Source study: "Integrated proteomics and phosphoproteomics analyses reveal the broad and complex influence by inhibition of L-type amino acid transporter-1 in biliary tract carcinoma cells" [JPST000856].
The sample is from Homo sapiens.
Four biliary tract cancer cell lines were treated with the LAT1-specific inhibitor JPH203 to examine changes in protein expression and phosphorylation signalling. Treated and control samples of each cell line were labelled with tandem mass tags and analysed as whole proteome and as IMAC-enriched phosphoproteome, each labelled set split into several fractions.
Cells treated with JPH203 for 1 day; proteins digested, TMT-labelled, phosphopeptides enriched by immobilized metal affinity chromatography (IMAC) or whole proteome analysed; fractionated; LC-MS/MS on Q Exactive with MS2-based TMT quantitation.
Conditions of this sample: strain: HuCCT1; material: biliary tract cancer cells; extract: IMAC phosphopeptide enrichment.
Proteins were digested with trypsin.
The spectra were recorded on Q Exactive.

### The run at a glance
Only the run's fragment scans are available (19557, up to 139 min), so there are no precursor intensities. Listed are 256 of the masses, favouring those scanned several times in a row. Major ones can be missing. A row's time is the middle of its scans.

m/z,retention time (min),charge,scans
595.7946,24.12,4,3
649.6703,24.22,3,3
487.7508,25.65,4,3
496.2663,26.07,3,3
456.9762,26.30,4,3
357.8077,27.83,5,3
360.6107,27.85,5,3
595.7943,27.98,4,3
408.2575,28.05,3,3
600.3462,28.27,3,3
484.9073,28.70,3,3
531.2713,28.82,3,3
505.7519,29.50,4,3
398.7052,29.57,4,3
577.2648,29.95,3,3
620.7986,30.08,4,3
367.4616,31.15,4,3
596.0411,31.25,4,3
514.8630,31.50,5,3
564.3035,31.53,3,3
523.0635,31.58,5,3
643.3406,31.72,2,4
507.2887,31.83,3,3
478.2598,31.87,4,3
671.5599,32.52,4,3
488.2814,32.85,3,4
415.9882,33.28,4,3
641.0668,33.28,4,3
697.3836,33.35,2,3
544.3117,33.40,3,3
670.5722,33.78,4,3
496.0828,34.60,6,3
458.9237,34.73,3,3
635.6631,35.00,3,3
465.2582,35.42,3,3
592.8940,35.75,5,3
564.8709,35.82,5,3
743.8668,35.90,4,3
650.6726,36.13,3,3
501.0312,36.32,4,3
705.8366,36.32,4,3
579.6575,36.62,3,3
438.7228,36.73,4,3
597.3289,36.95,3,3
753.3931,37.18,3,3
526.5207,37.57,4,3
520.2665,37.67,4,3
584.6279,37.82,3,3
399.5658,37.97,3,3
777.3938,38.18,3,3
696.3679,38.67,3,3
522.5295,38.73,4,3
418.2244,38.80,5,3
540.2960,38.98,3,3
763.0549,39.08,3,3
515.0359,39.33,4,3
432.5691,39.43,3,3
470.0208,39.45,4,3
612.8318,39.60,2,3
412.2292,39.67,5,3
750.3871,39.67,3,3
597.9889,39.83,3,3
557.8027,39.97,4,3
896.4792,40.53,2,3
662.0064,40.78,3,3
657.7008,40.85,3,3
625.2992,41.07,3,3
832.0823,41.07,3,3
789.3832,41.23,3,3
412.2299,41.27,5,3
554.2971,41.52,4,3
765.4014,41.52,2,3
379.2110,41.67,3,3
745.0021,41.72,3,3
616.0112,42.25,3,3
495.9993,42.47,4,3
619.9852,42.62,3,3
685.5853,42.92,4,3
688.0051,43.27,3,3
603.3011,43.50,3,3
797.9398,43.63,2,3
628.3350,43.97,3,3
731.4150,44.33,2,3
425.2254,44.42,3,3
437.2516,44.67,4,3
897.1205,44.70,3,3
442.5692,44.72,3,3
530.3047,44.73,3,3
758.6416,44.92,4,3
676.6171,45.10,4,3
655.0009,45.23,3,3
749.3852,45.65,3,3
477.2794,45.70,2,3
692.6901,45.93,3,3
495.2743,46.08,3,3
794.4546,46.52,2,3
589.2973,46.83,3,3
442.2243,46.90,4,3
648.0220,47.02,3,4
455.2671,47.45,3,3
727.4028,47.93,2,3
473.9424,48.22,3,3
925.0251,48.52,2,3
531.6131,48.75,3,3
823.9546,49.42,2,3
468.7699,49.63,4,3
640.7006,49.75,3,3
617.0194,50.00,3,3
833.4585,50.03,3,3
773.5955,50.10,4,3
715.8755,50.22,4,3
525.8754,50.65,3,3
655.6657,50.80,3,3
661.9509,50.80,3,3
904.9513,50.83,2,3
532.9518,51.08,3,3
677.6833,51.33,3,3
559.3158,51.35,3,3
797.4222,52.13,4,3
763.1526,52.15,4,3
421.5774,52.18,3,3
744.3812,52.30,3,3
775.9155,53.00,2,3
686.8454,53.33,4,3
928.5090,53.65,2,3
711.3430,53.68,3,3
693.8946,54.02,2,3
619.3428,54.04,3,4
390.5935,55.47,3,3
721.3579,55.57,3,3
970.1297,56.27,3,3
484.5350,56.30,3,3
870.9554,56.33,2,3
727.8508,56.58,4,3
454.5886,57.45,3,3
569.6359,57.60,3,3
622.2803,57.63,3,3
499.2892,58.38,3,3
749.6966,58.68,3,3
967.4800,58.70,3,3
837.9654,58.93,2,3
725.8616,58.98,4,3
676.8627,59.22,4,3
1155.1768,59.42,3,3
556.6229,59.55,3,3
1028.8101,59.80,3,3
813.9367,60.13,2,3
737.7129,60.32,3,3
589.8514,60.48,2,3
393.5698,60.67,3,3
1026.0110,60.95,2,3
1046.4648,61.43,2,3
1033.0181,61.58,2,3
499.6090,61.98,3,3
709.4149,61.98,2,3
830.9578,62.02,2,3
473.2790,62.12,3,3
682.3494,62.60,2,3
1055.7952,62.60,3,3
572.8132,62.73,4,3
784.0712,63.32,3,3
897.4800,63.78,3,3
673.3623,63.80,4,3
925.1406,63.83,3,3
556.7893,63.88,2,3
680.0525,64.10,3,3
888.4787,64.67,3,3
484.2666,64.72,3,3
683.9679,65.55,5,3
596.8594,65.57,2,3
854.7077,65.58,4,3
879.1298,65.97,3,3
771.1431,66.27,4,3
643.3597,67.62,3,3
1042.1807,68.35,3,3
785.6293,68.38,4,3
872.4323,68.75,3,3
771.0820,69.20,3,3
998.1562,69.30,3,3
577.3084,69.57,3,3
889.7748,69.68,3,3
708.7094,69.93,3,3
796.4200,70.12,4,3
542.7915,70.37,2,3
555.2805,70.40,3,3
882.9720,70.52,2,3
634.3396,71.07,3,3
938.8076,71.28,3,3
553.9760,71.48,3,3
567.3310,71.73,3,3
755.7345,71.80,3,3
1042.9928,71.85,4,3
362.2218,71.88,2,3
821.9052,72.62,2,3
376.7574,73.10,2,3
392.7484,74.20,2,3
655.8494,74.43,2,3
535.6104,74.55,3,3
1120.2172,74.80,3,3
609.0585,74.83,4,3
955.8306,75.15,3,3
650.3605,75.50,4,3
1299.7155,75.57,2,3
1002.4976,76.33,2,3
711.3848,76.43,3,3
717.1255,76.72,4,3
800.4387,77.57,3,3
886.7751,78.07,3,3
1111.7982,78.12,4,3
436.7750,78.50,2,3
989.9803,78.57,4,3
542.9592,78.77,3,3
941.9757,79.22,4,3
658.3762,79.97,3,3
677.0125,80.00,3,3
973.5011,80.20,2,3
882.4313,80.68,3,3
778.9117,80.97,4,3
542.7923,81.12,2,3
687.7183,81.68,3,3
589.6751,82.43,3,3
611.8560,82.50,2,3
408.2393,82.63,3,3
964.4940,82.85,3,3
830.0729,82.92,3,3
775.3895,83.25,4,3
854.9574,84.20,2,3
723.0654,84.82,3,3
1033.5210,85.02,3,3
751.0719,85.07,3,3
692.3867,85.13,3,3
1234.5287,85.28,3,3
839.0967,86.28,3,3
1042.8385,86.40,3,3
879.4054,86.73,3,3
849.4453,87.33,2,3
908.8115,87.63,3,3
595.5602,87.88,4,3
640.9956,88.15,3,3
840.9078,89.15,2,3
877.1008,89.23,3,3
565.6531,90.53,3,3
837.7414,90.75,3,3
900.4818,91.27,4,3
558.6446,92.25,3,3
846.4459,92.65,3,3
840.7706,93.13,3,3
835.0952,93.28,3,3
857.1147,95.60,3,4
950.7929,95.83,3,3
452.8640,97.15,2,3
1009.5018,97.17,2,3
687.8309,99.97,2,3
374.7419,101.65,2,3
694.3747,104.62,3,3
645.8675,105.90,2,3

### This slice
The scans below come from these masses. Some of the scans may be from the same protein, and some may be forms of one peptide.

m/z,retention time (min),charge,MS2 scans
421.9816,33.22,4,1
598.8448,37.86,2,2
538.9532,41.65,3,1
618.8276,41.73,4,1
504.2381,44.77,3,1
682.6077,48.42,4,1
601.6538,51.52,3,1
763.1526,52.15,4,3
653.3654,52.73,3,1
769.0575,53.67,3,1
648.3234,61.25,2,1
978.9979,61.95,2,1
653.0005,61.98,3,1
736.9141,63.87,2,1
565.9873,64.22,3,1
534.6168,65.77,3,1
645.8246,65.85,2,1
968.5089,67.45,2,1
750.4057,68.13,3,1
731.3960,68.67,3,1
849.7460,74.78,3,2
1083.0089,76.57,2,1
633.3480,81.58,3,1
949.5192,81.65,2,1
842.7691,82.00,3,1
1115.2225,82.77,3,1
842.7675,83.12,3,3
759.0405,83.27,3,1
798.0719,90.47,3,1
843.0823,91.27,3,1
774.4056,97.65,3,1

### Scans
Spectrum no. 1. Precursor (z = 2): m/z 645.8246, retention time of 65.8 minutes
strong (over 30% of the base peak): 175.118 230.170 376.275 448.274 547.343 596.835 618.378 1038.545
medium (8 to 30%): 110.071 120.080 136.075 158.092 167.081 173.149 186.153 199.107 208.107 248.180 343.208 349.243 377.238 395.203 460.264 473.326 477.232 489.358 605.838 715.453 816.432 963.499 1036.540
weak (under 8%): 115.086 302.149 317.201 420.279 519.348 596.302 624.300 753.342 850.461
Shortlist:
1. (+229.16)-FAVAYS(+79.97)PAR, probability 99%
Protein: Phospholipase D2 (PLD2, O14939)
Annotation: F immonium 120.080, Y immonium 136.075, y1-NH3 158.092, y1 175.118, cleaved tag 230.170, y3 343.208, a1 349.243, b1 377.238, a2 420.279, b2 448.274, a3 519.348, b3 547.343, precursor-H3PO4^2 596.835, b4 618.378, y8-H3PO4 816.432, b6-H3PO4 850.461

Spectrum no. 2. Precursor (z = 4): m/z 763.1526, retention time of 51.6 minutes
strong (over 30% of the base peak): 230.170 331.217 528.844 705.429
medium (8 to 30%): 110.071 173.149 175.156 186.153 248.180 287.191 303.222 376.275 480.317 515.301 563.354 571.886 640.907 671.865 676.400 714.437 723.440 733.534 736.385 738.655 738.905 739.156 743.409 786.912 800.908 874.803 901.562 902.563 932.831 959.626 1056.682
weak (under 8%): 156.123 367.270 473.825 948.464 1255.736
Shortlist:
1. (+229.16)-TPSPK(+229.16)EEDEEPES(+79.97)PPEK(+229.16)K(+229.16), probability 99%
Protein: Nuclear ubiquitous casein and cyclin-dependent kinase substrate 1 (NUCKS1, Q9H1E3)
Annotation: cleaved tag 230.170, a1 303.222, b1 331.217, y2^2 367.270, y1 376.275, y4^2 480.317, b3 515.301, y5^2 528.844, y6-H3PO4^2 563.354, b8^2 671.865, y8-H3PO4^2 676.400, y2 733.534, b9^2 736.385, precursor-H3PO4^4 738.655, precursor-H3PO4^4 M+1 738.905, precursor-H3PO4^4 M+2 739.156, b10^2 800.908, b13-H3PO4^2 948.464, y4 959.626, y5 1056.682

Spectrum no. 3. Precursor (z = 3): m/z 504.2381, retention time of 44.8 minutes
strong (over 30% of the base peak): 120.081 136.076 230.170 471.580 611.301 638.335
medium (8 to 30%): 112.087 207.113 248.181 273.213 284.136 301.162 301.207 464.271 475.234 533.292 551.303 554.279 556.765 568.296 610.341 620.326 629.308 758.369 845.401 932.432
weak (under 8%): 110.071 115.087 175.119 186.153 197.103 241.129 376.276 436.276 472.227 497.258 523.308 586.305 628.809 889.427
Shortlist:
1. (+229.16)-AYSSFGGGRGS(+79.97)R, probability 90%
2. (+229.16)-AYSS(+79.97)FGGGRGSR, probability 5%
Protein: Eukaryotic translation initiation factor 4H (EIF4H, Q15056)
Annotation under the best match: R-NH3 immonium 112.087, F immonium 120.081, Y immonium 136.076, y1 175.119, cleaved tag 230.170, a1 273.213, y3-H3PO4 301.162, b1 301.207, a2 436.276, b2 464.271, precursor-H3PO4^3 471.580, y10-H3PO4^2 475.234, a3 523.308, b3-H2O 533.292, b3 551.303, y11-H3PO4^2 556.765, a4 610.341, b4-H2O 620.326, b4 638.335

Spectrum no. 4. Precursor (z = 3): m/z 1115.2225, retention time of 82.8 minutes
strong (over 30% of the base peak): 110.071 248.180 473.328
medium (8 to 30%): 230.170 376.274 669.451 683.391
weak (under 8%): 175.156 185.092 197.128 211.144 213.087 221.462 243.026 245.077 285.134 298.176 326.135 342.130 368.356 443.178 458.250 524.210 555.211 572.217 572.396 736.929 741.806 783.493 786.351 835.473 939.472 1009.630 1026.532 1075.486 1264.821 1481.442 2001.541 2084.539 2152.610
Shortlist: not identified

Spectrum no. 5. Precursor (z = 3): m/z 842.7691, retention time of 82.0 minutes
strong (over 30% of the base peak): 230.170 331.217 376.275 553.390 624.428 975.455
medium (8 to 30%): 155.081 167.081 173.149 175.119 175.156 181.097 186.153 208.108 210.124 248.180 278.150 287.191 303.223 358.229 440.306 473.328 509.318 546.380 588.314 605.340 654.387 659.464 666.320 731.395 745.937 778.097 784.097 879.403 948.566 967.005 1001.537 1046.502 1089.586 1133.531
Shortlist:
1. (+229.16)-PILAPSGT(+79.97)PPPTIPPDETFGGR, probability 65%
2. (+229.16)-PILAPS(+79.97)GTPPPTIPPDETFGGR, probability 20%
Protein: Proline-, glutamic acid- and leucine-rich protein 1 (PELP1, Q8IZL8)
Annotation under the best match: y1 175.119, cleaved tag 230.170, b2 440.306, b3 553.390, b4 624.428, y6 666.320, b8-H3PO4 948.566, y9 975.455

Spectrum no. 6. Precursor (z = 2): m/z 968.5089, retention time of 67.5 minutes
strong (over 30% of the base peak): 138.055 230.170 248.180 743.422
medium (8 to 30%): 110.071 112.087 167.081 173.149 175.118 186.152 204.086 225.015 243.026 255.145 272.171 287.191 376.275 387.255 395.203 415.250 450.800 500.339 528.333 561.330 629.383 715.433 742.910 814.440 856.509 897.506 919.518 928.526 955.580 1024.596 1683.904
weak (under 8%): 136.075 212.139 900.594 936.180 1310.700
Shortlist:
1. (+229.16)-GQLTNIVS(+79.97)PTAATTPR, probability 99%
Protein: Neuron navigator 1 (NAV1, Q8NEY1)
Annotation: R-NH3 immonium 112.087, y1 175.118, cleaved tag 230.170, y2-NH3 255.145, y2 272.171, b1 287.191, a2 387.255, b2 415.250, a3 500.339, b3 528.333, b4 629.383, a5 715.433, b5 743.422, y8 814.440, b6 856.509, precursor-H3PO4^2 919.518, b7 955.580, b8-H3PO4 1024.596, y13-H3PO4 1310.700

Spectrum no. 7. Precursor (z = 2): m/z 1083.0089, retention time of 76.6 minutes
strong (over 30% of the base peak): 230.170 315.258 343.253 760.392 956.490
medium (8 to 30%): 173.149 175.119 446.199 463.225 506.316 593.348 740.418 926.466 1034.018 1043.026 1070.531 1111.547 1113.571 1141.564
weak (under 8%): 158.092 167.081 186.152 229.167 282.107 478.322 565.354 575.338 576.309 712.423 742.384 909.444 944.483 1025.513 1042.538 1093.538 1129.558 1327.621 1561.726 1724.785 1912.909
Shortlist:
1. (+229.16)-IYSFTDNAPS(+79.97)PSIGGSSR, probability 98%
Protein: Zinc finger protein 609 (ZNF609, O15014)
Annotation: y1-NH3 158.092, y1 175.119, cleaved tag 230.170, a1 315.258, b1 343.253, y5-NH3 446.199, y5 463.225, a2 478.322, b2 506.316, a3 565.354, b3-H2O 575.338, y6 576.309, b3 593.348, a4 712.423, b4 740.418, y8-H2O 742.384, y8 760.392, y10-H3PO4 926.466, b6 956.490, precursor-H3PO4^2 1034.018, a7 1042.538, b7 1070.531, y12-H3PO4 1111.547, a8 1113.571, b8 1141.564, y14-H3PO4 1327.621, y16-H3PO4 1561.726, y17-H3PO4 1724.785

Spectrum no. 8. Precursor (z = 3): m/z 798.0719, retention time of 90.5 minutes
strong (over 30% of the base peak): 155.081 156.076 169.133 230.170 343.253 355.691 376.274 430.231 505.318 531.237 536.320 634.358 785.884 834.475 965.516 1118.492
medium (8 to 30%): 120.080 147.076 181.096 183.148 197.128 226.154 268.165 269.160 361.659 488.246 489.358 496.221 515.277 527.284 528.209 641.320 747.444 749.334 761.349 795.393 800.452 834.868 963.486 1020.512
Shortlist:
1. (+229.16)-MS(+79.97)PPPGNAGPVIMSIEEK(+229.16), probability 99%
Protein: Polyadenylate-binding protein 2 (PABPN1, Q86U42) (or a close relative)
Annotation: cleaved tag 230.170, y1 376.274, b2-H3PO4 430.231, y2 505.318, b3-H3PO4 527.284, b2 528.209, y3 634.358, y4 747.444, y5 834.475, b8-H3PO4 963.486, y6 965.516, b9-H3PO4 1020.512, b9 1118.492

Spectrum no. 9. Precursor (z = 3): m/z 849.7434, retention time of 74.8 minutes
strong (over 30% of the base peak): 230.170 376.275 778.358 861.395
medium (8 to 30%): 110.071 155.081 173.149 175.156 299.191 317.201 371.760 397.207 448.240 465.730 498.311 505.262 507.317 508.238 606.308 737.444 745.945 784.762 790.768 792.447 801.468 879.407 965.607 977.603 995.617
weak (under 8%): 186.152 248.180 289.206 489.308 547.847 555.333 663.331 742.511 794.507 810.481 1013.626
Shortlist:
1. (+229.16)-SMGTGDT(+79.97)PGLEVPSS(+79.97)PLRK(+229.16), probability 70%
2. (+229.16)-SMGTGDT(+79.97)PGLEVPS(+79.97)SPLRK(+229.16), probability 20%
Protein: Zinc finger C3HC-type protein 1 (ZC3HC1, Q86WB0)
Annotation under the best match: internal PG 155.081, cleaved tag 230.170, a1 289.206, b1 317.201, y4^2 371.760, y1 376.275, internal PGLE 397.207, b2 448.240, y7-H3PO4^2 498.311, b3 505.262, y8-H3PO4^2 547.847, b4 606.308, b5 663.331, y4 742.511, y12-H3PO4^2 745.945, b6 778.358, b7-H3PO4 861.395, y7-H3PO4 995.617

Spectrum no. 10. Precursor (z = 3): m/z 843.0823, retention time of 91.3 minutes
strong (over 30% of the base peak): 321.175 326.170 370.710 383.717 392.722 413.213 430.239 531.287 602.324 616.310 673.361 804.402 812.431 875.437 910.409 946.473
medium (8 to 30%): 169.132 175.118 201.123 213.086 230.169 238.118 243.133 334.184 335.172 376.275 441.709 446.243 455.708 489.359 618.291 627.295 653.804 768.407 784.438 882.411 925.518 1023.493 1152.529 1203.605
Shortlist:
1. (+229.16)-TDTS(+79.97)PVLETAGTVAAMAATPSAR, probability 80%
2. (+229.16)-TDT(+79.97)SPVLETAGTVAAMAATPSAR, probability 20%
Protein: Pseudouridylate synthase TRUB1 (TRUB1, Q8WWH5)
Annotation under the best match: y1 175.118, internal TV 201.123, cleaved tag 230.169, internal LE 243.133, y4-NH3 413.213, y4 430.239, b2 446.243, y5 531.287, y6 602.324, b4-H3PO4 616.310, y7 673.361, y8 804.402, b6-H3PO4 812.431, y9 875.437, a6 882.411, b6 910.409, b7-H3PO4 925.518, y10 946.473, b7 1023.493, b8 1152.529, y13 1203.605

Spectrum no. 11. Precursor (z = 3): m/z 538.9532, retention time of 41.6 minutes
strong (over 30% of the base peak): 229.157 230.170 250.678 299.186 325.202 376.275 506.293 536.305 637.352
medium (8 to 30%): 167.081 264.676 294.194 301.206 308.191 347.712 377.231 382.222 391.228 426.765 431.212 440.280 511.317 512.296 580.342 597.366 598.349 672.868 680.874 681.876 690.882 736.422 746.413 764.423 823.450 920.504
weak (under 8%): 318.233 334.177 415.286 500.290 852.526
Shortlist:
1. (+229.16)-ARAS(+79.97)PSVTC(+57.02)K(+229.16), probability 99%
Protein: Zinc finger protein 609 (ZNF609, O15014)
Annotation: b2^2 229.157, cleaved tag 230.170, b3^2 264.676, b4-H3PO4^2 299.186, b1 301.206, b5-H3PO4^2 347.712, y1 376.275, b6-H3PO4^2 391.228, b6-H2O^2 431.212, b2-NH3 440.280, precursor-H3PO4^3 506.293, b3-NH3 511.317, y2 536.305, b4-H3PO4 597.366, y3 637.352, y4 736.422, y5 823.450, y6 920.504

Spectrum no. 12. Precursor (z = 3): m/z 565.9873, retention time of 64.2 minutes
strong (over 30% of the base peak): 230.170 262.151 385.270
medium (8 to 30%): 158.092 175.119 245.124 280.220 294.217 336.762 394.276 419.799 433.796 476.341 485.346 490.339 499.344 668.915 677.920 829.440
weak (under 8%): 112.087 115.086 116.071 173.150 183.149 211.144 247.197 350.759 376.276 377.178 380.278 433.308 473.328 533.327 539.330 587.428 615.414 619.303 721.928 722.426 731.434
Shortlist:
1. (+229.16)-K(+229.16)LS(+79.97)PIIEDSR, probability 99%
Protein: Mitotic checkpoint serine/threonine-protein kinase BUB1 beta (BUB1B, O60566)
Annotation: R-NH3 immonium 112.087, y1-NH3 158.092, y1 175.119, internal PI-CO 183.149, internal PI 211.144, cleaved tag 230.170, y2-NH3 245.124, y2 262.151, b1^2 294.217, b2^2 350.759, y3 377.178, b3-H3PO4^2 385.270, b4-H3PO4^2 433.796, b5-H3PO4^2 490.339, precursor-H3PO4^3 533.327, b5^2 539.330, b1 587.428, y5 619.303, b8-H3PO4^2 668.915, y7 829.440

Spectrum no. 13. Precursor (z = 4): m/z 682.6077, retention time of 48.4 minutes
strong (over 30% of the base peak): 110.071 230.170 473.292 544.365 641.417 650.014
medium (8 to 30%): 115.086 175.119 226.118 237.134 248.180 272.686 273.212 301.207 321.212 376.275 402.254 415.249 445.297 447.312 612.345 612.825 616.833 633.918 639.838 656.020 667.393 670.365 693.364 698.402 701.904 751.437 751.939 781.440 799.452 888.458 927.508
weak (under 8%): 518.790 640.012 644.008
Shortlist:
1. (+229.16)-ATAPQTQHVS(+79.97)PM(+15.99)RQVEPPAK(+229.16), probability 99%
Protein: Elongation factor 1-delta (EEF1D, P29692)
Annotation: H immonium 110.071, internal PQ 226.118, cleaved tag 230.170, internal HV 237.134, y3^2 272.686, a1 273.212, b1 301.207, y4^2 321.212, y1 376.275, b2 402.254, a3 445.297, y2 447.312, b3 473.292, y3 544.365, b10-H3PO4^2 616.833, y4 641.417, b5 698.402, b6-H2O 781.440, b6 799.452, b7 927.508

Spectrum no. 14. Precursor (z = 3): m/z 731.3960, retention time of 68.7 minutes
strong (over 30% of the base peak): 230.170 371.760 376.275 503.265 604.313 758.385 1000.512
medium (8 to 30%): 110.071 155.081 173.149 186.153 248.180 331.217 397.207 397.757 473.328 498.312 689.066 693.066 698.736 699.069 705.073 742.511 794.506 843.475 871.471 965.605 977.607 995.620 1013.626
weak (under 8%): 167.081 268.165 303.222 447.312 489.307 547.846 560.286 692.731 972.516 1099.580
Shortlist:
1. (+229.16)-TGDTPGLEVPSS(+79.97)PLRK(+229.16), probability 80%
2. (+229.16)-TGDTPGLEVPS(+79.97)SPLRK(+229.16), probability 15%
Protein: Zinc finger C3HC-type protein 1 (ZC3HC1, Q86WB0)
Annotation under the best match: internal PG 155.081, cleaved tag 230.170, internal PGL 268.165, a1 303.222, b1 331.217, y4^2 371.760, y1 376.275, internal PGLE 397.207, y7-H3PO4^2 498.312, b3 503.265, y8-H3PO4^2 547.846, b4 604.313, precursor-H3PO4^3 698.736, precursor-H3PO4^3 M+1 699.069, y4 742.511, b6 758.385, a7 843.475, b7 871.471, a8 972.516, y7-H3PO4 995.620, b8 1000.512, b9 1099.580

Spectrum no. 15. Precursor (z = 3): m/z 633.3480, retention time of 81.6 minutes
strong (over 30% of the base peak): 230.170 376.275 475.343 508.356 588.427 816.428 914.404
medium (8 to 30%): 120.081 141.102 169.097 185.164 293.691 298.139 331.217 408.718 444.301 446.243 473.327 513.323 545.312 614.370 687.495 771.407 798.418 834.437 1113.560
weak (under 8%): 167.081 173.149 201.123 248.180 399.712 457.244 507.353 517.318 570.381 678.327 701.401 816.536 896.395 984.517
Shortlist:
1. (+229.16)-TIS(+79.97)TSDPAEVLVK(+229.16), probability 75%
2. (+229.16)-TIST(+79.97)SDPAEVLVK(+229.16), probability 15%
3. (+229.16)-TISTS(+79.97)DPAEVLVK(+229.16), probability 5%
Protein: Protein LYRIC (MTDH, Q86UE4)
Annotation under the best match: internal PA-CO 141.102, internal PA 169.097, cleaved tag 230.170, internal PAE 298.139, b1 331.217, y1 376.275, b2 444.301, y2 475.343, b3-H3PO4 513.323, y3 588.427, b4-H3PO4 614.370, y4 687.495, b5-H3PO4 701.401, b6-H3PO4 816.428, y5 816.536, b6-H2O 896.395, b6 914.404, b8-H3PO4 984.517, b9-H3PO4 1113.560

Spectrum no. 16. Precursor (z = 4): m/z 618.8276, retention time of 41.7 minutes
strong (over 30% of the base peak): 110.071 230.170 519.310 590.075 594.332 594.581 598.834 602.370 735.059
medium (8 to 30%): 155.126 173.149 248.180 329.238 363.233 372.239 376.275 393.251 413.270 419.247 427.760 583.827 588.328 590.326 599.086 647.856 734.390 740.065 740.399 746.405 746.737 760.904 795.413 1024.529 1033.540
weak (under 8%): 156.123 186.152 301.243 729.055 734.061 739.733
Shortlist:
1. (+229.16)-VSGRRS(+79.97)PESC(+57.02)SK(+229.16)PEK(+229.16) with an M+1 precursor, probability 60%
Protein: Protein ENL (MLLT1, Q03111), if the peptide is right
Annotation: cleaved tag 230.170, a1 301.243, b1 329.238, y1 376.275, b5^2 393.251, b6-H3PO4^2 427.760, y3 602.370

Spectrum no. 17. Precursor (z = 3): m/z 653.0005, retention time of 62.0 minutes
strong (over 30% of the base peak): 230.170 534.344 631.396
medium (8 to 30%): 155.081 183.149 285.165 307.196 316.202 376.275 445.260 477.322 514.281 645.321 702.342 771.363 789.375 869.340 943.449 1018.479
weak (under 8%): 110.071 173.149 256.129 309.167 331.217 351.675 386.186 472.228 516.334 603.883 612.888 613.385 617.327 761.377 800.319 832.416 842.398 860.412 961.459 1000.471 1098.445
Shortlist:
1. (+229.16)-TNS(+79.97)MGSATGPLPGTK(+229.16), probability 99%
Protein: Zinc finger protein 609 (ZNF609, O15014)
Annotation: internal GP 155.081, cleaved tag 230.170, internal TGP 256.129, y4-H2O^2 307.196, y4^2 316.202, b1 331.217, y1 376.275, b2 445.260, y2 477.322, b3-H3PO4 514.281, y3-H2O 516.334, y3 534.344, y4-H2O 613.385, y4 631.396, b4-H3PO4 645.321, b5-H3PO4 702.342, b6-H3PO4 789.375, b5 800.319, b7-H3PO4 860.412, b6-H2O 869.340, b8-H3PO4 961.459, b9-H3PO4 1018.479, b9-H2O 1098.445

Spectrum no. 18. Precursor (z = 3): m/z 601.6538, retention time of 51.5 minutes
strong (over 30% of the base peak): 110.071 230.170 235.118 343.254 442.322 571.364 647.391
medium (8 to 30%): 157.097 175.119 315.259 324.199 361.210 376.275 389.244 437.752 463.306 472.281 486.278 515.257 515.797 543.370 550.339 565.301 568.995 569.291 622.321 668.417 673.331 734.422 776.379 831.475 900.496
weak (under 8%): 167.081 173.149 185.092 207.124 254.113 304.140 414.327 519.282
Shortlist:
1. (+229.16)-LVEPHS(+79.97)PSPSSK(+229.16), probability 99%
Protein: Zinc finger protein 609 (ZNF609, O15014)
Annotation: H immonium 110.071, internal PS-CO 157.097, internal PS-H2O 167.081, internal PS 185.092, internal PH-CO 207.124, cleaved tag 230.170, internal PH 235.118, a1 315.259, y4^2 324.199, b1 343.254, y1 376.275, a2 414.327, b6-H3PO4^2 437.752, b2 442.322, y2 463.306, b7-H3PO4^2 486.278, y8-H3PO4^2 519.282, a3 543.370, y3 550.339, precursor-H3PO4^3 568.995, b3 571.364, y4 647.391, b4 668.417, y5 734.422, y6 831.475, y7-H3PO4 900.496

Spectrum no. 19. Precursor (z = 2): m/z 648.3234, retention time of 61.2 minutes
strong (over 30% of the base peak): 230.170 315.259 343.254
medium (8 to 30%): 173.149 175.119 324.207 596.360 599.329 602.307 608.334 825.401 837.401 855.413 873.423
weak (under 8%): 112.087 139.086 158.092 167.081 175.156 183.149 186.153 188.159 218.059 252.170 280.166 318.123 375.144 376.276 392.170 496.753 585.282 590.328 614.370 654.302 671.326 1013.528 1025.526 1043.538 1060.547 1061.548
Shortlist:
1. (+229.16)-LPSS(+79.97)PLGC(+57.02)R, probability 95%
Protein: Holliday junction recognition protein (HJURP, Q8NCD3)
Annotation: R-NH3 immonium 112.087, y1-NH3 158.092, y1 175.119, internal GC(+57.02) 218.059, cleaved tag 230.170, a1 315.259, y2-NH3 318.123, b1 343.254, y3-NH3 375.144, y3 392.170, y5-NH3 585.282, b4-H3PO4 596.360, precursor-H3PO4^2 599.329, y5 602.307, y6-H3PO4 671.326, y8-H3PO4 855.413

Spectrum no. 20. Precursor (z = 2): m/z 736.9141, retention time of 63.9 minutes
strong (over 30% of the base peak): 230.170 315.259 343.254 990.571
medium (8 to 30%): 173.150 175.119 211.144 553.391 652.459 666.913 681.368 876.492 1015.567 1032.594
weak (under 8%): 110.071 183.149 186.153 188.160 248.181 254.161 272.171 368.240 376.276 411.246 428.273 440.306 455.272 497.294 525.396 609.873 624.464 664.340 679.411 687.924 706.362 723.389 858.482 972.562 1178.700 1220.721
Shortlist:
1. (+229.16)-LPLVPES(+79.97)PRR, probability 99%
Protein: Zinc finger C3HC-type protein 1 (ZC3HC1, Q86WB0)
Annotation: y1 175.119, cleaved tag 230.170, a1 315.259, b1 343.254, y3-NH3 411.246, y3 428.273, b2 440.306, y4-H3PO4 497.294, a3 525.396, b3 553.391, a4 624.464, b4 652.459, precursor-H3PO4^2 687.924, y6-H3PO4 723.389, y9-H3PO4 1032.594

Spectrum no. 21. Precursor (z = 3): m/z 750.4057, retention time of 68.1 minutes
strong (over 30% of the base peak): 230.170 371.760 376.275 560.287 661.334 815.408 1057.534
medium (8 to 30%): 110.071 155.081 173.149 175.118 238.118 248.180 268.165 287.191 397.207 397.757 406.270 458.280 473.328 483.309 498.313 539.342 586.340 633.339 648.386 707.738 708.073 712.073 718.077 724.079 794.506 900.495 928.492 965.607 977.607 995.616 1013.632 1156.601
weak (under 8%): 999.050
Shortlist:
1. (+229.16)-GTGDTPGLEVPSS(+79.97)PLRK(+229.16), probability 95%
Protein: Zinc finger C3HC-type protein 1 (ZC3HC1, Q86WB0)
Annotation: internal PG 155.081, cleaved tag 230.170, internal PGL 268.165, b1 287.191, y4^2 371.760, y1 376.275, internal PGLE 397.207, y5-H3PO4^2 406.270, y7-H3PO4^2 498.313, b4 560.287, a5 633.339, b5 661.334, b7 815.408, a8 900.495, b8 928.492, y7-H3PO4 995.616, b9 1057.534, b10 1156.601

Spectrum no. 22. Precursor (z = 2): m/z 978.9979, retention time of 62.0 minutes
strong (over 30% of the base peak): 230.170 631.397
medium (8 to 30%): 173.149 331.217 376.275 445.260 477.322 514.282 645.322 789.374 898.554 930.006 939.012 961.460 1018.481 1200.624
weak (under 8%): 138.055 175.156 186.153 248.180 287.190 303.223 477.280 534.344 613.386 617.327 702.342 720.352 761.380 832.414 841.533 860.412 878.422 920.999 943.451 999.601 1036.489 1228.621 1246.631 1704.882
Same neutral mass as scan 17, in a different charge state and at about the same time. Recurring here: scan 17's b1, b2, y1, y2, y3 and y4.
Shortlist:
1. (+229.16)-TNS(+79.97)MGSATGPLPGTK(+229.16), probability 65%
2. (+229.16)-TNSMGS(+79.97)ATGPLPGTK(+229.16), probability 30%
3. (+229.16)-TNSMGSAT(+79.97)GPLPGTK(+229.16), probability 5%
Protein: Zinc finger protein 609 (ZNF609, O15014)
Annotation under the best match: cleaved tag 230.170, a1 303.223, b1 331.217, y1 376.275, b2 445.260, y2 477.322, b3-H3PO4 514.282, y3 534.344, y4-H2O 613.386, y4 631.397, b4-H3PO4 645.322, b5-H3PO4 702.342, b6-H3PO4 789.374, y6 841.533, b7-H3PO4 860.412, y7 898.554, precursor-H3PO4^2 930.006, b8-H3PO4 961.460, y8 999.601, b9-H3PO4 1018.481, b11-H3PO4 1228.621

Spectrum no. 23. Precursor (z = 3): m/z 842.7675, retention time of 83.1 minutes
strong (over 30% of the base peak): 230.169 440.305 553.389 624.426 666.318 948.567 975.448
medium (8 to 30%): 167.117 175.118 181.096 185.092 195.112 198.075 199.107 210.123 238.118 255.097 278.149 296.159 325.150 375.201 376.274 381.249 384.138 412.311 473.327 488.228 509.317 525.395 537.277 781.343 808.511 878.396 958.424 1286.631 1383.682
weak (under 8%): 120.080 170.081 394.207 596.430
Shortlist:
1. (+229.16)-PILAPSGT(+79.97)PPPTIPPDETFGGR, probability 98%
Protein: Proline-, glutamic acid- and leucine-rich protein 1 (PELP1, Q8IZL8)
Annotation: F immonium 120.080, internal PP-CO 167.117, y1 175.118, internal PT-H2O 181.096, internal PS 185.092, internal PP 195.112, internal PT 199.107, cleaved tag 230.169, internal PPT-H2O 278.149, internal PPT 296.159, y6-NH3^2 325.150, a2 412.311, b2 440.305, y9^2 488.228, a3 525.395, y5 537.277, b3 553.389, a4 596.430, b4 624.426, y6 666.318, y7 781.343, b6 808.511, y8 878.396, b8-H3PO4 948.567, y9-NH3 958.424, y9 975.448, y12 1286.631, y13 1383.682

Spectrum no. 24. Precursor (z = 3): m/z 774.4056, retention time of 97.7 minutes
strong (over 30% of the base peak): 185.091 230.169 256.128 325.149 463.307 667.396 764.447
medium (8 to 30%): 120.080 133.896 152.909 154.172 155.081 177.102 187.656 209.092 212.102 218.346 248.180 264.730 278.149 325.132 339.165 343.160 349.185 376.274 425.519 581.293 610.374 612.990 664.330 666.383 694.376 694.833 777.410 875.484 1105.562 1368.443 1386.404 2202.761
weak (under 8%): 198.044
Shortlist:
1. (+42.01)-AAASVT(+79.97)PPGSLELLQPGFSK(+229.16), probability 70%
2. (+42.01)-AAASVTPPGS(+79.97)LELLQPGFSK(+229.16), probability 20%
Protein: TNF receptor-associated factor 2 (TRAF2, Q12933)
Annotation under the best match: F immonium 120.080, internal PG 155.081, b2 185.091, cleaved tag 230.169, b3 256.128, b4-H2O 325.149, internal PPGS 339.165, b4 343.160, y1 376.274, y2 463.307, internal PPGSLE 581.293, y3 610.374, y4 667.396, y5 764.447, y6-NH3 875.484

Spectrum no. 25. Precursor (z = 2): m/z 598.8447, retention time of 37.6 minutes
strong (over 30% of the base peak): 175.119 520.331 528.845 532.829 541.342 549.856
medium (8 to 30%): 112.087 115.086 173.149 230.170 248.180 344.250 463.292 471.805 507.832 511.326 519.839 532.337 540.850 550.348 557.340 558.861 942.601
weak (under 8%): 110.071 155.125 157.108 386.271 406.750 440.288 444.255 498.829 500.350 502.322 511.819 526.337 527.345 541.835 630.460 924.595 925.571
Shortlist:
1. (+229.16)-RRLSS(+79.97)LR, probability 50%
2. (+229.16)-RRLS(+79.97)SLR, probability 35%
Protein: Small ribosomal subunit protein eS6 (RPS6, P62753)
Annotation under the best match: R-NH3 immonium 112.087, y1-H2O 157.108, y1 175.119, cleaved tag 230.170, b1 386.271, y4-H3PO4 444.255, precursor-H3PO4^2 549.856, y5-H3PO4 557.340, b6-H3PO4 924.595

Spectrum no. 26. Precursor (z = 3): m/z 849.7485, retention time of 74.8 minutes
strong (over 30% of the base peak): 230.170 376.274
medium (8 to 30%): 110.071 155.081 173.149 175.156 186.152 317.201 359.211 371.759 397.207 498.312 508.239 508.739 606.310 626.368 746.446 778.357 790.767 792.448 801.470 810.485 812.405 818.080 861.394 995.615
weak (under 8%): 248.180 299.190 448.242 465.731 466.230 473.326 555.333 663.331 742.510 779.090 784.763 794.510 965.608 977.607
Shortlist:
1. (+229.16)-SMGTGDT(+79.97)PGLEVPSS(+79.97)PLRK(+229.16), probability 80%
2. (+229.16)-SMGTGDT(+79.97)PGLEVPS(+79.97)SPLRK(+229.16), probability 20%
Protein: Zinc finger C3HC-type protein 1 (ZC3HC1, Q86WB0)
Annotation under the best match: cleaved tag 230.170, b1 317.201, y4^2 371.759, y1 376.274, internal PGLE 397.207, b2 448.242, y7-H3PO4^2 498.312, b4 606.310, b5 663.331, y4 742.510, b6 778.357, b7-H3PO4 861.394, y7-H3PO4 995.615

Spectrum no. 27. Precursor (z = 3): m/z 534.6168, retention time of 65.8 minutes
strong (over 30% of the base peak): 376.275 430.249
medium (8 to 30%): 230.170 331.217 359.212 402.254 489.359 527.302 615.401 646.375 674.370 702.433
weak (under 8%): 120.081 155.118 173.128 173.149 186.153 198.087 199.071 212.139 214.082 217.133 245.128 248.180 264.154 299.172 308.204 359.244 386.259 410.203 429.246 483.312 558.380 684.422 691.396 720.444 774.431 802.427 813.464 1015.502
Shortlist:
1. (+229.16)-EAPFQSGS(+79.97)LK(+229.16), probability 98%
Protein: Ras association domain-containing protein 8 (RASSF8, Q8NHQ8)
Annotation: F immonium 120.081, internal PF-CO 217.133, cleaved tag 230.170, internal PF 245.128, y4-H3PO4^2 308.204, a1 331.217, b1 359.212, y1-NH3 359.244, y1 376.275, a2 402.254, b2 430.249, y2 489.359, b3 527.302, y3-H3PO4 558.380, y4-H3PO4 615.401, a4 646.375, b4 674.370, y5-H3PO4 702.433, a5 774.431, b5 802.427, b8-H3PO4 1015.502

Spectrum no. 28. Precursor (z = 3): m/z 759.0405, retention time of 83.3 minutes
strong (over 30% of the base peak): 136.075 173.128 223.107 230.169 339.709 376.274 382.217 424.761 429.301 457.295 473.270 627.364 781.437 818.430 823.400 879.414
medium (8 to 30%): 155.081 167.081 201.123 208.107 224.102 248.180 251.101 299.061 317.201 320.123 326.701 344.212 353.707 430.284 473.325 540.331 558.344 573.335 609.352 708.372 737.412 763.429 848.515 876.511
Shortlist:
1. (+229.16)-SIYDDISS(+79.97)PGLGSTPLTSR, probability 60%
2. (+229.16)-SIYDDIS(+79.97)SPGLGSTPLTSR, probability 30%
Protein: Nucleoporin NUP35 (NUP35, Q8NFH5)
Annotation under the best match: Y immonium 136.075, cleaved tag 230.169, b1 317.201, b2 430.284, y5 573.335, b4 708.372, y8 818.430, b5 823.400

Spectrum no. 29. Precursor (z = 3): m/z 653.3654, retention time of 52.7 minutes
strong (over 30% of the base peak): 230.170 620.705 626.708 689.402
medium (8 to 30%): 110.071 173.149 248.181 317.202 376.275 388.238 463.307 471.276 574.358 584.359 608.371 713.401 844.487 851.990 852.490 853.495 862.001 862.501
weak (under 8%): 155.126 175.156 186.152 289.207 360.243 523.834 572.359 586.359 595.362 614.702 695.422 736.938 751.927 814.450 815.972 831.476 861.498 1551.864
Shortlist:
1. (+229.16)-SAT(+79.97)LETK(+229.16)PESK(+229.16), probability 99%
Protein: Interferon gamma receptor 1 (IFNGR1, P15260)
Annotation: cleaved tag 230.170, a1 289.207, b1 317.202, a2 360.243, y1 376.275, b2 388.238, y2 463.307, b3-H3PO4 471.276, y5^2 523.834, y6^2 574.358, b4-H3PO4 584.359, b7-H3PO4^2 586.359, precursor-H3PO4^3 620.705, y4 689.402, y8^2 695.422, b5-H3PO4 713.401, y9-H3PO4^2 736.938, b6-H3PO4 814.450

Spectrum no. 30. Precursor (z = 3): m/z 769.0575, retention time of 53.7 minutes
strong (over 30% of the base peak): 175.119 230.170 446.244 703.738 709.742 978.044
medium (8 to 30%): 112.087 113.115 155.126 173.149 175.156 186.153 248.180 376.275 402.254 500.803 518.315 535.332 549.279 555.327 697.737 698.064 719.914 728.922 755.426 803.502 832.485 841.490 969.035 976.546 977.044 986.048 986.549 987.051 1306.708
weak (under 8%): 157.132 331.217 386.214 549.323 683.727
Shortlist:
1. (+229.16)-TDK(+229.16)PY(+79.97)SAK(+229.16)YS(+79.97)AAR, probability 55%
2. (+229.16)-TDK(+229.16)PYS(+79.97)AK(+229.16)YS(+79.97)AAR, probability 40%
Protein: Claudin-4 (CLDN4, O14493)
Annotation under the best match: R-NH3 immonium 112.087, y1 175.119, cleaved tag 230.170, b1 331.217, y4-H3PO4 386.214, b3^2 402.254, b2 446.244, y5-H3PO4 549.279, b3 803.502

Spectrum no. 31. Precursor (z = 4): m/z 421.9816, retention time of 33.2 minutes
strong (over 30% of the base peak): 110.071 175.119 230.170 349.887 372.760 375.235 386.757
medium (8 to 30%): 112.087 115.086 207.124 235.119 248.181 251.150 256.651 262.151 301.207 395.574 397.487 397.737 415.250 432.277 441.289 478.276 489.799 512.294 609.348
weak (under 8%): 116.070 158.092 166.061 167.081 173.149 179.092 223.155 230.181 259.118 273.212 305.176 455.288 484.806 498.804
Shortlist:
1. (+229.16)-ANK(+229.16)HS(+79.97)PHLSR, probability 99%
Protein: Huntingtin-interacting protein 1-related protein (HIP1R, O75146)
Annotation: H immonium 110.071, R-NH3 immonium 112.087, y1-NH3 158.092, y1 175.119, internal PH-CO 207.124, internal HL-CO 223.155, cleaved tag 230.170, internal PH 235.119, internal HL 251.150, y4^2 256.651, y2 262.151, a1 273.212, b1 301.207, y5^2 305.176, y3 375.235, b3^2 386.757, precursor-H3PO4^4 397.487, precursor-H3PO4^4 M+1 397.737, b2 415.250, b4^2 455.288, b5-H3PO4^2 489.799, y4 512.294, y5 609.348

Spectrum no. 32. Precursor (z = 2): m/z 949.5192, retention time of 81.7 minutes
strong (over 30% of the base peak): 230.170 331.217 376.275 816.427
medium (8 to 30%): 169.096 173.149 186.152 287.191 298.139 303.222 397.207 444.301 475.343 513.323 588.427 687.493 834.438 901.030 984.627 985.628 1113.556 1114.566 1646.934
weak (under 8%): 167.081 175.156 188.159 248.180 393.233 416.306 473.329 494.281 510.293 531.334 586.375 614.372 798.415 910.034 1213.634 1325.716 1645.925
Shortlist:
1. (+229.16)-TISTS(+79.97)DPAEVLVK(+229.16), probability 45%
2. (+229.16)-TIST(+79.97)SDPAEVLVK(+229.16), probability 45%
3. (+229.16)-TIS(+79.97)TSDPAEVLVK(+229.16), probability 10%
Protein: Protein LYRIC (MTDH, Q86UE4)
Annotation under the best match: internal PA 169.096, cleaved tag 230.170, internal PAE 298.139, a1 303.222, b1 331.217, y1 376.275, internal PAEV 397.207, a2 416.306, b2 444.301, y2 475.343, internal PAEVL 510.293, b3-H2O 513.323, b3 531.334, y3 588.427, b4-H2O 614.372, y4 687.493, b6-H3PO4 816.427, y7 984.627, b9-H3PO4 1113.556, b9-H3PO4 M+1 1114.566, b11-H3PO4 1325.716

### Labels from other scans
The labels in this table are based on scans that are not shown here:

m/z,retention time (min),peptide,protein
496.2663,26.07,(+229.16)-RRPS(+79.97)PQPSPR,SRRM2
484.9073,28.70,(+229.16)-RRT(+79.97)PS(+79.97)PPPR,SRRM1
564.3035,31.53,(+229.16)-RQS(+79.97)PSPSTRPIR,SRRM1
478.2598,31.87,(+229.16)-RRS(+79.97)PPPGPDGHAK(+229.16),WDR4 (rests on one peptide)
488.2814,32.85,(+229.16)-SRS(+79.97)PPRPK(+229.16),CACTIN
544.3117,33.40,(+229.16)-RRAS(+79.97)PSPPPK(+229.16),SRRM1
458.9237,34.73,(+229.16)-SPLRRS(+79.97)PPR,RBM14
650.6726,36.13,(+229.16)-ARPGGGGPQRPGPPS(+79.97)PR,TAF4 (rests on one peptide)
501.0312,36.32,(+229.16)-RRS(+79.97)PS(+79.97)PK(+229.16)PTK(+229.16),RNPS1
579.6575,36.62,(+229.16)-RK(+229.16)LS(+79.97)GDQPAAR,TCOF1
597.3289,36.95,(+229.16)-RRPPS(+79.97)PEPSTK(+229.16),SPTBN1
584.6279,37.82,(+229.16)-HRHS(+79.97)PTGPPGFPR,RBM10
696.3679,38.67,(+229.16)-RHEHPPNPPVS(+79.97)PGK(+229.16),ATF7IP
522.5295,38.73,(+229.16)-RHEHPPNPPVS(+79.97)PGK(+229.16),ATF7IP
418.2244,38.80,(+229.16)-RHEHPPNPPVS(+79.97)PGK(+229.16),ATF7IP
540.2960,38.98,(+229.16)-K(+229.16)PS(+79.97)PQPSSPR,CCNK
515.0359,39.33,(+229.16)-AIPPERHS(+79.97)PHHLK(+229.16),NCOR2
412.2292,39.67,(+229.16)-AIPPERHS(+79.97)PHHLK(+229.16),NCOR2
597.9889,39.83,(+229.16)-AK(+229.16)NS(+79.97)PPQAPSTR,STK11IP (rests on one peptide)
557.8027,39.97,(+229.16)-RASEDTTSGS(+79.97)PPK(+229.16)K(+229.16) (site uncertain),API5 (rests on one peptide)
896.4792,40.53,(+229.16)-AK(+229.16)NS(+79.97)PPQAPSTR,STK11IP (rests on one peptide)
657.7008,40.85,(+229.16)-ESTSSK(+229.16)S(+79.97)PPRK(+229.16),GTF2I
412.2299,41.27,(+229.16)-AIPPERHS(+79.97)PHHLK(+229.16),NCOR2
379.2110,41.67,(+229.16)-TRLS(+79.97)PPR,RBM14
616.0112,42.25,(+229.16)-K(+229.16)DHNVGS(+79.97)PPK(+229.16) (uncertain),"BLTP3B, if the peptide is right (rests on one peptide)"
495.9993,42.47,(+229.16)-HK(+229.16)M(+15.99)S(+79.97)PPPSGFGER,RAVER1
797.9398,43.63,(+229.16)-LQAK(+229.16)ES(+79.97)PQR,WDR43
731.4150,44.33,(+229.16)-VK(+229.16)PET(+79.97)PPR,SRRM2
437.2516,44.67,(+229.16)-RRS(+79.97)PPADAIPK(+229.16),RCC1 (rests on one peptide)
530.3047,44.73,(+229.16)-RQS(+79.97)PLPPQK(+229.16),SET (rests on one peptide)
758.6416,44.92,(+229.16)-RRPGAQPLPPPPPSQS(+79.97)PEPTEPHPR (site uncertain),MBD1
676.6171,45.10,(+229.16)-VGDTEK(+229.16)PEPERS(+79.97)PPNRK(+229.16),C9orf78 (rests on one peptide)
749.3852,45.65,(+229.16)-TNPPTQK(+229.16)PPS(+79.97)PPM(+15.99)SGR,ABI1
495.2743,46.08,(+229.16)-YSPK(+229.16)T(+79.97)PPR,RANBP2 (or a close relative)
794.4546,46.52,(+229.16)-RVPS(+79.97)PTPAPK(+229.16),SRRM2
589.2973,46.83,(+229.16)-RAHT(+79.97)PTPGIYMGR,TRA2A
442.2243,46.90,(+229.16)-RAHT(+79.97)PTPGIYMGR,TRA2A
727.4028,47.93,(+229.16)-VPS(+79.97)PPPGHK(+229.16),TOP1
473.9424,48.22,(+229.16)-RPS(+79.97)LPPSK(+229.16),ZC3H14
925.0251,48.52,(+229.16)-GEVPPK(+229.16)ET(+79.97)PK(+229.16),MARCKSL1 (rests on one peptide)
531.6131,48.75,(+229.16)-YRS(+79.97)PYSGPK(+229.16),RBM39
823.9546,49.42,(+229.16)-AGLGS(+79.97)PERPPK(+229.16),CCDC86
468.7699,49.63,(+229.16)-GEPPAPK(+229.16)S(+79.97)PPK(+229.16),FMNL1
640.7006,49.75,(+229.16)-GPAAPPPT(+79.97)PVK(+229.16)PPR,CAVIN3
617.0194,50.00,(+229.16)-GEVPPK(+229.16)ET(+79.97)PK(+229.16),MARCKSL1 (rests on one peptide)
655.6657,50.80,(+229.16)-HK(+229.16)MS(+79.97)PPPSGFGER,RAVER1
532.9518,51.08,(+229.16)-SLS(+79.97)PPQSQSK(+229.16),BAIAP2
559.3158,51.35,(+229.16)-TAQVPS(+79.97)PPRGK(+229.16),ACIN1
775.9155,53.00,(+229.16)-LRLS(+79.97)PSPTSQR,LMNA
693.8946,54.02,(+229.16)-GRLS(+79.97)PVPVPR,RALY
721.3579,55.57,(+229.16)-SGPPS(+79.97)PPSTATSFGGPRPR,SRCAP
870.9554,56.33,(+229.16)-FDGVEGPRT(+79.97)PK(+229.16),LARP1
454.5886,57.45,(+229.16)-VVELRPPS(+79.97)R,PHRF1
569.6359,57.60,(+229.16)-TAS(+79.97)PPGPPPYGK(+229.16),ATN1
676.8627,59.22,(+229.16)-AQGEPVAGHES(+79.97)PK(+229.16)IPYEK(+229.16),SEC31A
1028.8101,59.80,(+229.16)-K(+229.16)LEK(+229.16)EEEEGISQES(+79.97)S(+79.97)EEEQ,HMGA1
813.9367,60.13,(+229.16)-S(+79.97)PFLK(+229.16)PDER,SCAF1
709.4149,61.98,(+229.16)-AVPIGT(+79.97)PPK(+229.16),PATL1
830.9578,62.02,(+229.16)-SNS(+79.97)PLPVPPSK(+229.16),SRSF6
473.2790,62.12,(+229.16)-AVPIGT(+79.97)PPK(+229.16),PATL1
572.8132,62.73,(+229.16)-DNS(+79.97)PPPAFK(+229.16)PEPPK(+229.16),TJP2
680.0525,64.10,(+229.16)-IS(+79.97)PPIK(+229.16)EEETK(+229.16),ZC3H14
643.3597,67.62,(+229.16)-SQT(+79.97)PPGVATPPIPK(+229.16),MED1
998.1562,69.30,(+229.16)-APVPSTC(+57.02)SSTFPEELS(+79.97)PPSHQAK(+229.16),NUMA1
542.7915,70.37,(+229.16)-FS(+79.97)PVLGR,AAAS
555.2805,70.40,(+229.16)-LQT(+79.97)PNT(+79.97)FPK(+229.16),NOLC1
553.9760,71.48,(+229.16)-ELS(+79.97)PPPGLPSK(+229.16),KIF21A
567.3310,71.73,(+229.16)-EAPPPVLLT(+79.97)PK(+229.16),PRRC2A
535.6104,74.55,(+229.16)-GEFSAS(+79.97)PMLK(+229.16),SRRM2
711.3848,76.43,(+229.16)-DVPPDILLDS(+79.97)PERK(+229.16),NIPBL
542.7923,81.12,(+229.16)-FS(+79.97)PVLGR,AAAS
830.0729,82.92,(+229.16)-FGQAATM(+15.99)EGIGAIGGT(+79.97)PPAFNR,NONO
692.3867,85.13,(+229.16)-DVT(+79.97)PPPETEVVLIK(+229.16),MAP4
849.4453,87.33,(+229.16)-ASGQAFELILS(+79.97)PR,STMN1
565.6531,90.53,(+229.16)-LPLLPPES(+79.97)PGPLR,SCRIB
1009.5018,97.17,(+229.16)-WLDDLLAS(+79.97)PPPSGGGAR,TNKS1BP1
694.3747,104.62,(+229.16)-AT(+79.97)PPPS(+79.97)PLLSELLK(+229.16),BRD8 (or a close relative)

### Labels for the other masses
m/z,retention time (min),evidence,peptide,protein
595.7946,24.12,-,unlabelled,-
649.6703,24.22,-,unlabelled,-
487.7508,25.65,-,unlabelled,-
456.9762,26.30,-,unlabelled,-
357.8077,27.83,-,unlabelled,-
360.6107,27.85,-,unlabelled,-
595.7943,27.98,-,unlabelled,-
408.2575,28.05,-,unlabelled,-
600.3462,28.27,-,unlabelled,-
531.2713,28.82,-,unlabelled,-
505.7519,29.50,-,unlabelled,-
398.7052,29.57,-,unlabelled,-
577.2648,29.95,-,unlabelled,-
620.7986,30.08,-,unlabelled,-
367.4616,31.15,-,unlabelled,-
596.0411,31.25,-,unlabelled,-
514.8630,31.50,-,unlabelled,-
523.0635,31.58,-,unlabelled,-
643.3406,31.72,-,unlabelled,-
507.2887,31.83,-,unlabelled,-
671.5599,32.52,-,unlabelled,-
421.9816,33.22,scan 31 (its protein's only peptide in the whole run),(+229.16)-ANK(+229.16)HS(+79.97)PHLSR,HIP1R (rests on one peptide)
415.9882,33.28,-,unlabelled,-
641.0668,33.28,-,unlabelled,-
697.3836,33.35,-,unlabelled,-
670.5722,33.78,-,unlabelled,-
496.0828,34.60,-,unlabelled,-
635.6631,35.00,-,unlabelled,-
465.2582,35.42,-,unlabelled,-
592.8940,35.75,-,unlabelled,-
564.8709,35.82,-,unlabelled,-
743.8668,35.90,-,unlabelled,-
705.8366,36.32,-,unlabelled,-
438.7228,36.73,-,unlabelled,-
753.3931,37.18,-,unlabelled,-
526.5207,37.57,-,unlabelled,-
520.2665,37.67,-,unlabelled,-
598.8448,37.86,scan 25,(+229.16)-RRLSS(+79.97)LR (site uncertain),RPS6
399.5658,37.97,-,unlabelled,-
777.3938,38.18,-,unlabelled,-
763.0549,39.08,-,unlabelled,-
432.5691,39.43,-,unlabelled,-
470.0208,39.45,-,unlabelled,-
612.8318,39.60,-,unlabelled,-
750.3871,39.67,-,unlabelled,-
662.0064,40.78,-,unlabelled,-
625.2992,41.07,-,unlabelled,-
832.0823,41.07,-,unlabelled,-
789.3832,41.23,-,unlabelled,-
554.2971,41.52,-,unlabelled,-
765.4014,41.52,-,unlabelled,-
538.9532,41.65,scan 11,(+229.16)-ARAS(+79.97)PSVTC(+57.02)K(+229.16),ZNF609
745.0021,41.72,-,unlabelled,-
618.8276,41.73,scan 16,(+229.16)-VSGRRS(+79.97)PESC(+57.02)SK(+229.16)PEK(+229.16) with an M+1 precursor (uncertain),"MLLT1, if the peptide is right"
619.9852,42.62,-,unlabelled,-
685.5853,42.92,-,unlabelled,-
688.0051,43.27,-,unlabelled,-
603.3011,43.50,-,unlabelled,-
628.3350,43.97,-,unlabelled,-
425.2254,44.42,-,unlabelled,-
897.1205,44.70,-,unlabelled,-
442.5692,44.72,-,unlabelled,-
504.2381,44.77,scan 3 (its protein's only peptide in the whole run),(+229.16)-AYSSFGGGRGS(+79.97)R (site uncertain),EIF4H (rests on one peptide)
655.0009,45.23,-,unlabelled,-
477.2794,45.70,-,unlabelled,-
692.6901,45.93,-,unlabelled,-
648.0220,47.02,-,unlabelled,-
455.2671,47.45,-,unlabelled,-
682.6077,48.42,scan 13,(+229.16)-ATAPQTQHVS(+79.97)PM(+15.99)RQVEPPAK(+229.16),EEF1D
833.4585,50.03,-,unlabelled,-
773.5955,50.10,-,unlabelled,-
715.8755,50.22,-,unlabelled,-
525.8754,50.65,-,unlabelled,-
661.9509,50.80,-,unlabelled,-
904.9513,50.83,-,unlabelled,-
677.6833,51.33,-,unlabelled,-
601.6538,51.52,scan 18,(+229.16)-LVEPHS(+79.97)PSPSSK(+229.16),ZNF609
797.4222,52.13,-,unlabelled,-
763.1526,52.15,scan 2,(+229.16)-TPSPK(+229.16)EEDEEPES(+79.97)PPEK(+229.16)K(+229.16),NUCKS1
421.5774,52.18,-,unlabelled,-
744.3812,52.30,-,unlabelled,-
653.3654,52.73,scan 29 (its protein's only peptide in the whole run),(+229.16)-SAT(+79.97)LETK(+229.16)PESK(+229.16),IFNGR1 (rests on one peptide)
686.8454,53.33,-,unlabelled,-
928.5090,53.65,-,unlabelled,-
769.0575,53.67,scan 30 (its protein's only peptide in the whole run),(+229.16)-TDK(+229.16)PY(+79.97)SAK(+229.16)YS(+79.97)AAR (site uncertain),CLDN4 (rests on one peptide)
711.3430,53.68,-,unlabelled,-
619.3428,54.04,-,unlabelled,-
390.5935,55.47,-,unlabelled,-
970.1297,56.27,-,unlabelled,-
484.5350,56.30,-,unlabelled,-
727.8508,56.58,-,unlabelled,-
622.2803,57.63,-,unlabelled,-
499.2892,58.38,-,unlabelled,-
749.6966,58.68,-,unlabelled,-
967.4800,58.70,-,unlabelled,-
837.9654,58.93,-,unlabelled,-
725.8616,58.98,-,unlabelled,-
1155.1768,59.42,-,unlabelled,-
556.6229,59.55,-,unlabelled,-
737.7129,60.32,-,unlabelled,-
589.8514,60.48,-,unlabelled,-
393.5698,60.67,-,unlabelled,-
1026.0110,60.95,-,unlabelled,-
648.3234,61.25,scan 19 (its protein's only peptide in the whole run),(+229.16)-LPSS(+79.97)PLGC(+57.02)R,HJURP (rests on one peptide)
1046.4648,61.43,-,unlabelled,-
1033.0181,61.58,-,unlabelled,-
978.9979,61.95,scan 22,(+229.16)-TNS(+79.97)MGSATGPLPGTK(+229.16) (site uncertain),ZNF609
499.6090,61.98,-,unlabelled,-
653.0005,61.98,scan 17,(+229.16)-TNS(+79.97)MGSATGPLPGTK(+229.16),ZNF609
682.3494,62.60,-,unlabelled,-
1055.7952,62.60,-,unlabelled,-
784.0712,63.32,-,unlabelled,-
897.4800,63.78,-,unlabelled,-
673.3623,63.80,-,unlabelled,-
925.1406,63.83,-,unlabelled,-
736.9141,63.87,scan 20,(+229.16)-LPLVPES(+79.97)PRR,ZC3HC1
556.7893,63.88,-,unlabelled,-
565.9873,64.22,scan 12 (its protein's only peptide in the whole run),(+229.16)-K(+229.16)LS(+79.97)PIIEDSR,BUB1B (rests on one peptide)
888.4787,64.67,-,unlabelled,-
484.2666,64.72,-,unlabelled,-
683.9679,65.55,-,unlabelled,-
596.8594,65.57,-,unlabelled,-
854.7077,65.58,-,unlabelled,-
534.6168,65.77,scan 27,(+229.16)-EAPFQSGS(+79.97)LK(+229.16),RASSF8
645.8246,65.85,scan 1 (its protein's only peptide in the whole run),(+229.16)-FAVAYS(+79.97)PAR,PLD2 (rests on one peptide)
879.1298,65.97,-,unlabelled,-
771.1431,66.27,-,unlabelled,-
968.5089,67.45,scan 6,(+229.16)-GQLTNIVS(+79.97)PTAATTPR,NAV1
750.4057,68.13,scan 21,(+229.16)-GTGDTPGLEVPSS(+79.97)PLRK(+229.16),ZC3HC1
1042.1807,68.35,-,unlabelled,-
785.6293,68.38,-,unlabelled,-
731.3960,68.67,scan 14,(+229.16)-TGDTPGLEVPSS(+79.97)PLRK(+229.16) (site uncertain),ZC3HC1
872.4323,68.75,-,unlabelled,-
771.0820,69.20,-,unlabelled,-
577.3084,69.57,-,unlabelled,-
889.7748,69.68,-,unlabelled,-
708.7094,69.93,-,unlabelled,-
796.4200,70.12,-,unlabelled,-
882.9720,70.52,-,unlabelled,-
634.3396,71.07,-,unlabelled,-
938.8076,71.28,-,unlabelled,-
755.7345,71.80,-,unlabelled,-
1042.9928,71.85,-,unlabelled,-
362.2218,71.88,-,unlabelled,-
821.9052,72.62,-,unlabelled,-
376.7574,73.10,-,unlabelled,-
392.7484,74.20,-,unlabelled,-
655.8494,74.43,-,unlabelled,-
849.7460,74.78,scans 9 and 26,(+229.16)-SMGTGDT(+79.97)PGLEVPSS(+79.97)PLRK(+229.16) (site uncertain),ZC3HC1
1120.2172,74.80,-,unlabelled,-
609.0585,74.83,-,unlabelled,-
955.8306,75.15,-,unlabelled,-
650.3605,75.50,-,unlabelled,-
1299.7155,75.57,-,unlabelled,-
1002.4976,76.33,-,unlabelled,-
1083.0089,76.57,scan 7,(+229.16)-IYSFTDNAPS(+79.97)PSIGGSSR,ZNF609
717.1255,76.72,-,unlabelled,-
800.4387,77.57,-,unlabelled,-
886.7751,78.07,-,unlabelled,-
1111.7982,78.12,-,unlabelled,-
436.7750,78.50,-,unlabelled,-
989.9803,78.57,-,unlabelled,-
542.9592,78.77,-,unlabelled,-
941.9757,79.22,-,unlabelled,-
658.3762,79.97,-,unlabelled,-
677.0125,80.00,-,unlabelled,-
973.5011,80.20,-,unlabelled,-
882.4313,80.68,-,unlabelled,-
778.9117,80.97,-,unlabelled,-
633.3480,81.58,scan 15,(+229.16)-TIS(+79.97)TSDPAEVLVK(+229.16) (site uncertain),MTDH
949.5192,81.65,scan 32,(+229.16)-TISTS(+79.97)DPAEVLVK(+229.16) (site uncertain),MTDH
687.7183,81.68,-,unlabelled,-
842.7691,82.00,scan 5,(+229.16)-PILAPSGT(+79.97)PPPTIPPDETFGGR (site uncertain),PELP1
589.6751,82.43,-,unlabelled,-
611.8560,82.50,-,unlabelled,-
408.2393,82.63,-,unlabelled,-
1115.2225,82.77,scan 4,unlabelled,-
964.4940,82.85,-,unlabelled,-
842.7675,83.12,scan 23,(+229.16)-PILAPSGT(+79.97)PPPTIPPDETFGGR,PELP1
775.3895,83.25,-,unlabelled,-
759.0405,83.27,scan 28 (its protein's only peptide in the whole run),(+229.16)-SIYDDISS(+79.97)PGLGSTPLTSR (site uncertain),NUP35 (rests on one peptide)
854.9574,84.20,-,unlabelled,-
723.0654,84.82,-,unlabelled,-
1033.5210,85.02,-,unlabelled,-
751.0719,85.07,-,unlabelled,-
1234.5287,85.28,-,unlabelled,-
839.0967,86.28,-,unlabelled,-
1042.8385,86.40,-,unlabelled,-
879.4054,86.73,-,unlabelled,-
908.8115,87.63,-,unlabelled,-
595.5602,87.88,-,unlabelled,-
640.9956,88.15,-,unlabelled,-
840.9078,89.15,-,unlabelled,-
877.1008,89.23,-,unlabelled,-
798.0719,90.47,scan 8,(+229.16)-MS(+79.97)PPPGNAGPVIMSIEEK(+229.16),PABPN1 (or a close relative)
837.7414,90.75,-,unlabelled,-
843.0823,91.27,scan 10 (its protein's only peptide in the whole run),(+229.16)-TDTS(+79.97)PVLETAGTVAAMAATPSAR (site uncertain),TRUB1 (rests on one peptide)
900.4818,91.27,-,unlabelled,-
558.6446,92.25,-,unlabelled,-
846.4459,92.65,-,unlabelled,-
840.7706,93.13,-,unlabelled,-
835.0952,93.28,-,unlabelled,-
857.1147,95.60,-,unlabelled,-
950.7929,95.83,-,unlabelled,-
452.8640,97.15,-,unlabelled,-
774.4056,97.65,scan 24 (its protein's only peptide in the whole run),(+42.01)-AAASVT(+79.97)PPGSLELLQPGFSK(+229.16) (site uncertain),TRAF2 (rests on one peptide)
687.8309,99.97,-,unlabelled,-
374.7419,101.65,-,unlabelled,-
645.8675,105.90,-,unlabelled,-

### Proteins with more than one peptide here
- Scans 7, 11, 17, 18 and 22: 4 peptides of Zinc finger protein 609 (ZNF609, O15014). These scans cover residues 465-479, 571-582, 795-812 and 1282-1291 of its 1411 residues.
- Scans 9, 14, 20, 21 and 26: 4 peptides of Zinc finger C3HC-type protein 1 (ZC3HC1, Q86WB0). These scans cover residues 315-324 and 381-399 of its 502 residues.